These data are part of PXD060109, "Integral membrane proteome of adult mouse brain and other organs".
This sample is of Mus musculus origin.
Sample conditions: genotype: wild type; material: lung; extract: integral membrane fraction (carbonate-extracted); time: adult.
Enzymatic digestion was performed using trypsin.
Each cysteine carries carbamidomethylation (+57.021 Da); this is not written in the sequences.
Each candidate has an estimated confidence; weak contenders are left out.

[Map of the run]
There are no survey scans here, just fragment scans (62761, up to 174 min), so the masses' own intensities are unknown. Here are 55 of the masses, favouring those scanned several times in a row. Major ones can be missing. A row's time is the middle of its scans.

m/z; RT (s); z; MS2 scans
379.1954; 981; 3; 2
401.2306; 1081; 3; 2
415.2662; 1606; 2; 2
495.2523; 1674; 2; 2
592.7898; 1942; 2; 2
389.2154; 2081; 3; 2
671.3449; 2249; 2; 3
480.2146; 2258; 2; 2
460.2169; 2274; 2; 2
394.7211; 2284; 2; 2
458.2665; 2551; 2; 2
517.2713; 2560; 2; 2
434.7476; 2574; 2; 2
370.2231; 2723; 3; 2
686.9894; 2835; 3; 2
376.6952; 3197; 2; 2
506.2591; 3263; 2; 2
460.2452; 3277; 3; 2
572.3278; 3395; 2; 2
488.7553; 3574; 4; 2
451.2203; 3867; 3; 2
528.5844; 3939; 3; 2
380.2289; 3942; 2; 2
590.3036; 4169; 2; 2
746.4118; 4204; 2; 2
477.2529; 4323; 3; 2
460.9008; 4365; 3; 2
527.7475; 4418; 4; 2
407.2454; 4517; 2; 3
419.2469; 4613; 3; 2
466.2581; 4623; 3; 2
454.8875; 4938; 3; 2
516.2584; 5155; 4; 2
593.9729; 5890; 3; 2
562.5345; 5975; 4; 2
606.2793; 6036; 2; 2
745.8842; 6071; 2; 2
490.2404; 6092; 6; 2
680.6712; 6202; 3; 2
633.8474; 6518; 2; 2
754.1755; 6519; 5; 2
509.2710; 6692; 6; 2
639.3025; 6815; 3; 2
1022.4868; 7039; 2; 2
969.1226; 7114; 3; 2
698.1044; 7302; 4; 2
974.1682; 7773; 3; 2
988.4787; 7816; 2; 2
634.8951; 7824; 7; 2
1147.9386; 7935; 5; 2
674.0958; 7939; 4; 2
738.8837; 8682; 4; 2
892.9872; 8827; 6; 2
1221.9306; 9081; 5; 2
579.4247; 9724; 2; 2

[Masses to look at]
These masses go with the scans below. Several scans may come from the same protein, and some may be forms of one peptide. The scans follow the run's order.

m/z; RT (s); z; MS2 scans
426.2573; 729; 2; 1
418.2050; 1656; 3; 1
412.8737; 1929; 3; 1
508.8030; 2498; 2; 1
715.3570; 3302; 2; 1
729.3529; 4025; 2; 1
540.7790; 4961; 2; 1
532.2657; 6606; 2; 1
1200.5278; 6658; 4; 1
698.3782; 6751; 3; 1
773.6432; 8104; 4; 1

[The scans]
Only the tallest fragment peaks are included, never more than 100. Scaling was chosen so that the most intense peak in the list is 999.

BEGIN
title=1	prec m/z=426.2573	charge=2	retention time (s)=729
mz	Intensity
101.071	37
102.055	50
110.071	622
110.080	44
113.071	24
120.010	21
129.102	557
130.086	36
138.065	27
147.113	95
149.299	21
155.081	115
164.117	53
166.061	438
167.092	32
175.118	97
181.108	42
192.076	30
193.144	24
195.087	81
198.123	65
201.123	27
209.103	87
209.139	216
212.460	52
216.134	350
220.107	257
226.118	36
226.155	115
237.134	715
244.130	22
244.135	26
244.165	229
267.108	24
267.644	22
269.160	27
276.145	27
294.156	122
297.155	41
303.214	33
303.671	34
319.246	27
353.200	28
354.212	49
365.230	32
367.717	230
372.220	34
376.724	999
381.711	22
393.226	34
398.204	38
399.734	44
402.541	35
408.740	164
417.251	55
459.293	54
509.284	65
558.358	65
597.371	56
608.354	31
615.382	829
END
Fragment assignments:
y1 +K	147.113
y2 +P	244.165
y4 +SK	459.293
y5 +V	558.358
y6 +G	615.382
y7++ +H	376.724
b2 +VH	237.134
b3 +G	294.156
b4 +V	393.226
b6 +SK	608.354
y1-H2O	129.102
y1-NH3	130.086
y2-H2O	226.155
y6-H2O	597.371
y7-H2O++	367.717
b3-H2O	276.145
a2	209.139
a4	365.230
precursor-H2O++	417.251
int HG-CO	167.092
int HG	195.087
int SK-H2O	198.123
int SK	216.134
int GVS-H2O	226.118
int GVS	244.130
imm H	110.071
Rank 1: VHGVSKPK 99%
Source protein: Platelet endothelial cell adhesion molecule (Pecam1, Q08481)

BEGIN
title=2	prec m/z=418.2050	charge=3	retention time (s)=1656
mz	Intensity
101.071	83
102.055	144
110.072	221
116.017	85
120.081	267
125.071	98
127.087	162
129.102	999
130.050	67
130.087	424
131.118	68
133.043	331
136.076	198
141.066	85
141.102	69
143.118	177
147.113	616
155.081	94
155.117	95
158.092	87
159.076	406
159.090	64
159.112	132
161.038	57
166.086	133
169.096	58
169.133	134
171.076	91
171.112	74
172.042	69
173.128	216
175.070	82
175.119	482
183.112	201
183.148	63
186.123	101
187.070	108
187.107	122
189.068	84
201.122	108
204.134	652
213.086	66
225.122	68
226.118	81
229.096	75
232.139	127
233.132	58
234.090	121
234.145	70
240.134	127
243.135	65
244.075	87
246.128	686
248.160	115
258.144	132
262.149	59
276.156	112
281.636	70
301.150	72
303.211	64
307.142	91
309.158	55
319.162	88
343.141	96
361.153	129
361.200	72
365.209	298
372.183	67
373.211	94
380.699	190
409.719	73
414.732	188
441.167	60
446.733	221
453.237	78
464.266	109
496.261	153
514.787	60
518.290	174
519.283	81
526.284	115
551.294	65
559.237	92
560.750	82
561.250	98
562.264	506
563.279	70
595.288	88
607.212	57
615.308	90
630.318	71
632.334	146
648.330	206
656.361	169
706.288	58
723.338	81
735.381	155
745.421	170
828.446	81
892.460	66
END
Fragment assignments:
y1 +K	147.113
y2 +E	276.156
y4 +NK	518.290
y5 +N	632.334
y6 +L	745.421
y6++	373.211
y7 +M(+15.99)	892.460
y7++	446.733
y8++ +V	496.261
b3 +CTV	361.153
y1-H2O	129.102
y1-NH3	130.087
y2-H2O	258.144
y5-NH3	615.308
y7-CH4SO++	414.732
y8-CH4SO++	464.266
b2-H2O	244.075
b3-H2O	343.141
a1	133.043
a2	234.090
imm E	102.055
Rank 1: CTVM(+15.99)LNNKEK 99%
Source protein: Platelet endothelial cell adhesion molecule (Pecam1, Q08481)

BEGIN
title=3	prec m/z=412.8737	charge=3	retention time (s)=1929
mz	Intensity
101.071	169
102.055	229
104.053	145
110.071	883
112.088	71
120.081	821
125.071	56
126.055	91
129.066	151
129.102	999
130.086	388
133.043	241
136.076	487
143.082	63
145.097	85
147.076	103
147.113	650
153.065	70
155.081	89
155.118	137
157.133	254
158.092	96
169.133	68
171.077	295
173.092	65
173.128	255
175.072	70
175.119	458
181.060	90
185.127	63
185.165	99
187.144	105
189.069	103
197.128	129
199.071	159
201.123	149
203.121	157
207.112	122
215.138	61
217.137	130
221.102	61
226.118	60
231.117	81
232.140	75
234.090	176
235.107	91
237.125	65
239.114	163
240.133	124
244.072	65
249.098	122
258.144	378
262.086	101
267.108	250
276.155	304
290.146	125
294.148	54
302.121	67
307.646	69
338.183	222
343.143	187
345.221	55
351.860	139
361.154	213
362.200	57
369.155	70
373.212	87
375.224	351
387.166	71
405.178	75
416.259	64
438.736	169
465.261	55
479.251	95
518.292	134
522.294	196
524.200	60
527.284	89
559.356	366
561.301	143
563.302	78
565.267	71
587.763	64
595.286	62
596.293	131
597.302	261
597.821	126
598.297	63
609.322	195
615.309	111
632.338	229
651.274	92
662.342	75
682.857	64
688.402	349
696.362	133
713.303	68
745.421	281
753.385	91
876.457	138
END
Relative to scan 2, the neutral mass is about 15.99 Da lighter. Recurring here: that scan's b3, y1, y2, y4, y5, y6 and y6++. Moved by the same mass, divided by the ion's charge: that scan's y7 to 876.457, y7++ to 438.736.
Fragment assignments:
y1 +K	147.113
y2 +E	276.155
y4 +NK	518.292
y5 +N	632.338
y6 +L	745.421
y6++	373.212
y7 +M	876.457
y7++	438.736
b2 +CT	262.086
b3 +V	361.154
y1-H2O	129.102
y1-NH3	130.086
y2-H2O	258.144
y5-NH3	615.309
b2-H2O	244.072
b3-H2O	343.143
a1	133.043
a2	234.090
imm E	102.055
imm M	104.053
Rank 1: CTVMLNNKEK 99%
Source protein: Platelet endothelial cell adhesion molecule (Pecam1, Q08481)

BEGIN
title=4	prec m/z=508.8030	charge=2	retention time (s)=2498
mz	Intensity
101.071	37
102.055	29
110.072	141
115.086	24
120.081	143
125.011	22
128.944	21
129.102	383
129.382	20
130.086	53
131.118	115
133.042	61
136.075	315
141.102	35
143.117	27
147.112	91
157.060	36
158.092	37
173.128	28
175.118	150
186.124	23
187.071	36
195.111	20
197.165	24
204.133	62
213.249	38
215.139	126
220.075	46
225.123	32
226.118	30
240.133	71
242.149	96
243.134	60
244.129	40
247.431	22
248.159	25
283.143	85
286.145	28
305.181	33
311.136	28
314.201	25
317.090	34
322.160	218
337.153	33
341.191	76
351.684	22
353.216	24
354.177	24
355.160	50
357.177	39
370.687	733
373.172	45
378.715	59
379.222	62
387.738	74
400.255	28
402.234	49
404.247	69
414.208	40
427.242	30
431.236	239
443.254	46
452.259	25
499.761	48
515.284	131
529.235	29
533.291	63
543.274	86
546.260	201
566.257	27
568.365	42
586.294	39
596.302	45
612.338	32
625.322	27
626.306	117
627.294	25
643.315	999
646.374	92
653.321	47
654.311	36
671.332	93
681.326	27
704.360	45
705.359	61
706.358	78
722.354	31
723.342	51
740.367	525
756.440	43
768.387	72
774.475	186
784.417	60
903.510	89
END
Fragment assignments:
y1 +K	147.112
y2 +T	248.159
y3 +G	305.181
y4 +V	404.247
y5 +E	533.291
y6 +L	646.374
y7 +K	774.475
y7++	387.738
y8 +E	903.510
y8++	452.259
b2 +IE	243.134
y1-H2O	129.102
y1-NH3	130.086
y5-H2O	515.284
y7-NH3++	379.222
y8-H2O++	443.254
b2-H2O	225.123
b3-H2O	353.216
a2	215.139
imm E	102.055
Rank 1: IEKLEVGTK 99%
Source protein: Platelet endothelial cell adhesion molecule (Pecam1, Q08481)

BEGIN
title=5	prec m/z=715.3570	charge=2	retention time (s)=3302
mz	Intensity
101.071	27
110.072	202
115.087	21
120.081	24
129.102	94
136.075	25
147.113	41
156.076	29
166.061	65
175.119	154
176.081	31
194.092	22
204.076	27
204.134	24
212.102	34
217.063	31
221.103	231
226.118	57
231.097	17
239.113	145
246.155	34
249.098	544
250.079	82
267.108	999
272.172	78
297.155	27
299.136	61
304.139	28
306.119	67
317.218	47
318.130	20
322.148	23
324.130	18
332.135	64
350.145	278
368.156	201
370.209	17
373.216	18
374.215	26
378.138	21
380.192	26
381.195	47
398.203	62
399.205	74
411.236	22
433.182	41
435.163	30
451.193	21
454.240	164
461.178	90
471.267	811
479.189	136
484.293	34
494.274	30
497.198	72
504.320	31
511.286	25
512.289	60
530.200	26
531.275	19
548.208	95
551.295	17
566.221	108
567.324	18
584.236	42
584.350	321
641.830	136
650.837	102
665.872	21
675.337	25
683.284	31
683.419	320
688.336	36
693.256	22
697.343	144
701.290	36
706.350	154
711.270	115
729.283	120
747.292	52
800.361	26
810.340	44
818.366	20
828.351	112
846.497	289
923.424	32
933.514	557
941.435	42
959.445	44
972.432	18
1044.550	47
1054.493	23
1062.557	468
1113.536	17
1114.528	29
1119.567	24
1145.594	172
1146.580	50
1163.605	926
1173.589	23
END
Fragment assignments:
y1 +R	175.119
y2 +A	246.155
y3 +Q	374.215
y4 +P	471.267
y5 +I	584.350
y6 +V	683.419
y8 +SY	933.514
y9 +E	1062.557
y10 +T	1163.605
y11++ +H	650.837
b2 +EH	267.108
b3 +T	368.156
b4 +E	497.198
b5 +S	584.236
b6 +Y	747.292
b8 +VI	959.445
y4-NH3	454.240
y5-NH3	567.324
y9-H2O	1044.550
y10-H2O	1145.594
y10-NH3	1146.580
y11-H2O++	641.830
b2-H2O	249.098
b3-H2O	350.145
b4-H2O	479.189
b5-H2O	566.221
b6-H2O	729.283
b7-H2O	828.351
b8-H2O	941.435
a2	239.113
precursor-H2O++	706.350
int PQ	226.118
int TE	231.097
int PQA	297.155
int TES	318.130
imm Q	101.071
imm H	110.072
imm Y	136.075
Rank 1: EHTESYVIPQAR 99%
Source protein: Platelet endothelial cell adhesion molecule (Pecam1, Q08481)

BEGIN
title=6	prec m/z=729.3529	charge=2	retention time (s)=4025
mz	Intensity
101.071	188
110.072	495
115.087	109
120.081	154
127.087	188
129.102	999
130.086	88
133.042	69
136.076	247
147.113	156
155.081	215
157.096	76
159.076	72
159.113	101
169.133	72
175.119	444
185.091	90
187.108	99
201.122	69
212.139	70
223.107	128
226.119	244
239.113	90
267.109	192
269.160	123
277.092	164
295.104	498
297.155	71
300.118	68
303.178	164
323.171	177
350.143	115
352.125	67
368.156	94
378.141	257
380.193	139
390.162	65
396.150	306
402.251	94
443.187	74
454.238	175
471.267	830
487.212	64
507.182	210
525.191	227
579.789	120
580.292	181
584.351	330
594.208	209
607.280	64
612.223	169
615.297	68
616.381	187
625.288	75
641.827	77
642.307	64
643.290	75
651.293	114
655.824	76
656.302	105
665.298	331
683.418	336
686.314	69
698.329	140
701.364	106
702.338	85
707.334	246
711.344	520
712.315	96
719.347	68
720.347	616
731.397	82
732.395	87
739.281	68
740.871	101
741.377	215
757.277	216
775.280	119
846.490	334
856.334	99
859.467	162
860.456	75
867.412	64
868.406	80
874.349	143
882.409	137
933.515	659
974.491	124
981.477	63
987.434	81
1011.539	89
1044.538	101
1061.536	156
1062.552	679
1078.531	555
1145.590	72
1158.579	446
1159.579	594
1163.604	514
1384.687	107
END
Relative to scan 5, this peptide measures about 27.99 Da heavier. Shared peaks include scan 5's y1, y4, y5, y6, y8, y9 and y10. Moved by the same mass: that scan's b2 to 295.104, b3 to 396.150, b4 to 525.191, b5 to 612.223, b6 to 775.280.
Fragment assignments:
y1 +R	175.119
y4 +PQA	471.267
y5 +I	584.351
y6 +V	683.418
y7 +Y	846.490
y8 +S	933.515
y9 +E	1062.552
y10 +T	1163.604
b2 +(+27.99)-EH	295.104
b3 +T	396.150
b4 +E	525.191
b5 +S	612.223
b6 +Y	775.280
b7 +V	874.349
b8 +I	987.434
b11++ +PQA	642.307
y4-NH3	454.238
y9-H2O	1044.538
y10-H2O	1145.590
y11-H2O++	641.827
b2-H2O	277.092
b3-H2O	378.141
b4-H2O	507.182
b5-H2O	594.208
b6-H2O	757.277
b7-H2O	856.334
a2	267.109
a3	368.156
precursor-H2O++	720.347
int PQ	226.119
int HT	239.113
int PQA	297.155
imm Q	101.071
imm H	110.072
imm Y	136.076
Rank 1: (+27.99)-EHTESYVIPQAR 85% or another sequence or form 15%
Source protein: Platelet endothelial cell adhesion molecule (Pecam1, Q08481)

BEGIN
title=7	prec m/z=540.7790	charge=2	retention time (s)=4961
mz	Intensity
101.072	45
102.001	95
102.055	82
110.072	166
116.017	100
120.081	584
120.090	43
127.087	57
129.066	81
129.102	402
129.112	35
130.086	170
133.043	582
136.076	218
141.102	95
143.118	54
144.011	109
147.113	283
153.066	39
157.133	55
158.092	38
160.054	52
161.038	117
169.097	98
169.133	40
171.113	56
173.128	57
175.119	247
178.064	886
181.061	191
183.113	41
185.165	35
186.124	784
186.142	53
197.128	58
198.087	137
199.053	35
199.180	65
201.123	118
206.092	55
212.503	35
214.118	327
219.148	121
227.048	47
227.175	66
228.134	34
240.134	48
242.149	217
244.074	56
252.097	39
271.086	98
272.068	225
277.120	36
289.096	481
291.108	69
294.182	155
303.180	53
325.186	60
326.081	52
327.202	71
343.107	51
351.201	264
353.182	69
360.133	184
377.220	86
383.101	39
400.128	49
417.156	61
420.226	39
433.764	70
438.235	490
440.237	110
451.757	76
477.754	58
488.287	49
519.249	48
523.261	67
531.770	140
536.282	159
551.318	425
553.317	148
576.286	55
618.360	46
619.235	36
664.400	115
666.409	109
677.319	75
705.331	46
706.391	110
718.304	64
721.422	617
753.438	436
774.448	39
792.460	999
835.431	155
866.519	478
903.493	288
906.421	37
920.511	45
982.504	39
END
Fragment assignments:
y1 +K	147.113
y2 +F	294.182
y3 +G	351.201
y4 +S	438.235
y5 +L	551.318
y6 +I	664.400
y7 +G	721.422
y8 +A	792.460
y9 +Q	920.511
b2 +CQ	289.096
b3 +A	360.133
b4 +G	417.156
y1-H2O	129.102
y1-NH3	130.086
y4-H2O	420.226
y8-H2O	774.448
y9-NH3	903.493
y9-H2O++	451.757
b2-H2O	271.086
b2-NH3	272.068
b3-NH3	343.107
b4-NH3	400.128
a1	133.043
precursor-H2O++	531.770
int AG	129.066
int GI-CO	143.118
int GI	171.113
int LS-CO	173.128
int LS-H2O	183.113
int IL-CO	199.180
int LS	201.123
int IL	227.175
int AGI	242.149
imm Q	101.072
imm F	120.081
Rank 1: CQAGILSGFK 99%
Source protein: Platelet endothelial cell adhesion molecule (Pecam1, Q08481)
Likely also present: NVLSLLHQR, 2+, precursor 540.32. Ions: y1 175.119, b2 214.118, y2 303.180, b3 327.202, y3 440.237, y4 553.317, y6 753.438, y7 866.519

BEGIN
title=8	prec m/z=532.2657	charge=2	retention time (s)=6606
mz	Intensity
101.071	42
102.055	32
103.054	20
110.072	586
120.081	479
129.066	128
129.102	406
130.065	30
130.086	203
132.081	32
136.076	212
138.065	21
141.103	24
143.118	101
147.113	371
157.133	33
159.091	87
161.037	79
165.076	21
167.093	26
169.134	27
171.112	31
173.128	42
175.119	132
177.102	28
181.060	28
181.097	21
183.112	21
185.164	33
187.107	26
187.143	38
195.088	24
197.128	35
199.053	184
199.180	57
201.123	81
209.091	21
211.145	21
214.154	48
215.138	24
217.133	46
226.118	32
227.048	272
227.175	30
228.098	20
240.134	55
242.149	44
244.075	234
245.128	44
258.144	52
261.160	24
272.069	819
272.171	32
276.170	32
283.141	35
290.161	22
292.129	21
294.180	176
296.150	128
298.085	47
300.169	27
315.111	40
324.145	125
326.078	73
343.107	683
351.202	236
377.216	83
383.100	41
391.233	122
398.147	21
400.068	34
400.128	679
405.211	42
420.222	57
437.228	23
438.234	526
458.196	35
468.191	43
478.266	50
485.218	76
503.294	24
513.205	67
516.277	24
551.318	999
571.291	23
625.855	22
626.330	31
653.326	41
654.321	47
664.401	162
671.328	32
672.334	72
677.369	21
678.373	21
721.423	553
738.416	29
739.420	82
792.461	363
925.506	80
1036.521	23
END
Compared with scan 7, the neutral mass is about 17.03 Da lighter. Recurring here: scan 7's y1, y2, y3, y4, y5, y6, y7 and y8. Moved by the same mass: that scan's b2 to 272.069, b3 to 343.107, b4 to 400.128.
Fragment assignments:
y1 +K	147.113
y2 +F	294.180
y3 +G	351.202
y4 +S	438.234
y5 +L	551.318
y6 +I	664.401
y7 +G	721.423
y8 +A	792.461
b2 +CQ(-17.03)	272.069
b3 +A	343.107
b4 +G	400.128
y1-H2O	129.102
y1-NH3	130.086
y2-H2O	276.170
y4-H2O	420.222
b3-NH3	326.078
b4-NH3	383.100
a2	244.075
a3	315.111
int AG-CO	101.071
int AG	129.066
int GI-CO	143.118
int GI	171.112
int LS-CO	173.128
int LS-H2O	183.112
int IL-CO	199.180
int LS	201.123
int IL	227.175
int LSG-H2O	240.134
int AGI	242.149
int LSG	258.144
int SGF	292.129
int LSGF	405.211
imm F	120.081
Rank 1: CQ(-17.03)AGILSGFK 90%
Source protein: Platelet endothelial cell adhesion molecule (Pecam1, Q08481)

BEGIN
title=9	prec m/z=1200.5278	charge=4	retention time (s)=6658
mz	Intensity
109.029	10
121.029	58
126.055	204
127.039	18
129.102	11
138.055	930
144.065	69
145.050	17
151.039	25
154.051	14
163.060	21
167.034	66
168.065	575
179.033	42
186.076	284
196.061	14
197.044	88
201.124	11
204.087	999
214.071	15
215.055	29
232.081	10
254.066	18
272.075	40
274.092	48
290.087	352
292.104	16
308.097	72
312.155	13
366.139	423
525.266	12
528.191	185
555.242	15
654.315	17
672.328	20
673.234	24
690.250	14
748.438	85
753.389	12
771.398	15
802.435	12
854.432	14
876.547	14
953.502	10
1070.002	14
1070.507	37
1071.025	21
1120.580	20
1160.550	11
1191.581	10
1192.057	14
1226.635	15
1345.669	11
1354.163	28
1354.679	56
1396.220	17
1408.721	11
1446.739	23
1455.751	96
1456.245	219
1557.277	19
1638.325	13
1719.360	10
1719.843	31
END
Fragment assignments: nothing assigned
Rank 1: not identified

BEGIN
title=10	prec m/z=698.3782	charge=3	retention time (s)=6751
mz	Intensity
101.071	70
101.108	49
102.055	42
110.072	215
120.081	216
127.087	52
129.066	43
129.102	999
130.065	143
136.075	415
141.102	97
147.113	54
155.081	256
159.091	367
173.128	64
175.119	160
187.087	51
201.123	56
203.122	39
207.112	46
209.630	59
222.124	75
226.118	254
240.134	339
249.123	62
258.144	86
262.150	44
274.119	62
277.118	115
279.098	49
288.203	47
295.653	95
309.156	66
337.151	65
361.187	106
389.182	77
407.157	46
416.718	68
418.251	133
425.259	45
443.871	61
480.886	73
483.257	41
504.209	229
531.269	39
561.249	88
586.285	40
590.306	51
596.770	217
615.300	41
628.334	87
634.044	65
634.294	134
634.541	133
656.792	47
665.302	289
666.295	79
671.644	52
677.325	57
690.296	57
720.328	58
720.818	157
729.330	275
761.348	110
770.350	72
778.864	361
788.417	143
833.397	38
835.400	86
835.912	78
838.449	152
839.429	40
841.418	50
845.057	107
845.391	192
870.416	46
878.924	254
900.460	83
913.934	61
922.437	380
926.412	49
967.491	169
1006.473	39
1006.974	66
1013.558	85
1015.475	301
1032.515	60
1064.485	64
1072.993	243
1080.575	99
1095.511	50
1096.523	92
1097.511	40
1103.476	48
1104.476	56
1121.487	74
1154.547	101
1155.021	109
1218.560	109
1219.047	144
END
Fragment assignments:
y1 +R	175.119
y2 +I	288.203
y3 +H	425.259
y7	838.449
y8 +E	967.491
y9 +I	1080.575
y14++	788.417
b2 +FE	277.118
b8	900.460
b11++ +IIE	628.334
a2	249.123
imm Q	101.071
imm K	101.108
imm E	102.055
imm H	110.072
imm F	120.081
Rank 1: FEIKPPGMIIEGDQLHIR 90%
Source protein: Platelet endothelial cell adhesion molecule (Pecam1, Q08481)

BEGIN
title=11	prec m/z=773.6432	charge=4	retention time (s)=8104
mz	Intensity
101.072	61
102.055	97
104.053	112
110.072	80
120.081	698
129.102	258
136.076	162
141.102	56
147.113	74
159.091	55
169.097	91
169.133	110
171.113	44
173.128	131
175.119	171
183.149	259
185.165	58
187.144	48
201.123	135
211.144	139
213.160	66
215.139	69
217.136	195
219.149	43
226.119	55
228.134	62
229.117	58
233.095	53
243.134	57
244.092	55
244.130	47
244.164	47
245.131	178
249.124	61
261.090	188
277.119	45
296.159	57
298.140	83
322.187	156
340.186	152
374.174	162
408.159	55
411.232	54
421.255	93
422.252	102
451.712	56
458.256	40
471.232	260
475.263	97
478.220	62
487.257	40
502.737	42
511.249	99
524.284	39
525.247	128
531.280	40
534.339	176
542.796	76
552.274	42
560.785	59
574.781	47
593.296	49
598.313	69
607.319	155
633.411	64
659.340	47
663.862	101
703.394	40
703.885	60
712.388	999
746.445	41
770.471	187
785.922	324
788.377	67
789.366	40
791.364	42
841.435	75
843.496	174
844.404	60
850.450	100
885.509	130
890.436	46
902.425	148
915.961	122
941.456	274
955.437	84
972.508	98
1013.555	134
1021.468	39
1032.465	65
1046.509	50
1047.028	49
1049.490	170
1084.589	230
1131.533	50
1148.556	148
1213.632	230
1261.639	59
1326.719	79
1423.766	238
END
Fragment assignments:
y1 +R	175.119
y2 +F	322.187
y3 +V	421.255
y4 +L	534.339
y5 +V	633.411
y6 +H	770.471
y8 +QD	1013.555
y9 +A	1084.589
y9++	542.796
y10 +E	1213.632
y10++	607.319
y11 +I	1326.719
y11++	663.862
y12 +P	1423.766
y12++	712.388
y12+++	475.263
y13++ +F	785.922
y13+++	524.284
y14++ +E	850.450
y15++ +M	915.961
y16++ +L	972.508
b2 +ID	229.117
b4 +KT	458.256
b6 +SN	659.340
b7 +E	788.377
b8 +N	902.425
b8++	451.712
b9 +F	1049.490
b9++	525.247
b10 +V	1148.556
b10++	574.781
b11 +L	1261.639
y10-H2O++	598.313
y14-H2O++	841.435
b3-NH3	340.186
b9-NH3	1032.465
b10-NH3	1131.533
a2	201.123
int PI-CO	183.149
int VL-CO	185.165
int PI	211.144
int VL	213.160
int IE-CO	215.139
int LM-CO	217.136
int ME-CO	233.095
int IE	243.134
int NE	244.092
int DK	244.130
int LM	245.131
int EF-CO	249.124
int ME	261.090
int EF	277.119
int LME	374.174
int MEF	408.159
int EFPI	487.257
imm Q	101.072
imm E	102.055
imm M	104.053
imm H	110.072
imm F	120.081
Rank 1: IDKTSNENFVLMEFPIEAQDHVLVFR 99%
Source protein: Platelet endothelial cell adhesion molecule (Pecam1, Q08481)

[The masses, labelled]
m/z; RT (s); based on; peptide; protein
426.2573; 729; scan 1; VHGVSKPK; Pecam1
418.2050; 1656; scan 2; CTVM(+15.99)LNNKEK; Pecam1
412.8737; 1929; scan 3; CTVMLNNKEK; Pecam1
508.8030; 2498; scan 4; IEKLEVGTK; Pecam1
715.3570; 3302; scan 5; EHTESYVIPQAR; Pecam1
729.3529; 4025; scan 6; (+27.99)-EHTESYVIPQAR; Pecam1
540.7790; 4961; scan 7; CQAGILSGFK; Pecam1
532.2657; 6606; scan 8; CQ(-17.03)AGILSGFK; Pecam1
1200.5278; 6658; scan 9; unlabelled; -
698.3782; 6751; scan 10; FEIKPPGMIIEGDQLHIR; Pecam1
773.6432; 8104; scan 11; IDKTSNENFVLMEFPIEAQDHVLVFR; Pecam1

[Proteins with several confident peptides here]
- Scans 1, 2, 3, 4, 5, 6, 7, 8, 10 and 11: 7 peptides of Platelet endothelial cell adhesion molecule (Pecam1, Q08481). These scans cover residues 79-90, 99-108, 117-124, 155-163, 169-204 and 227-244 of its 727 residues.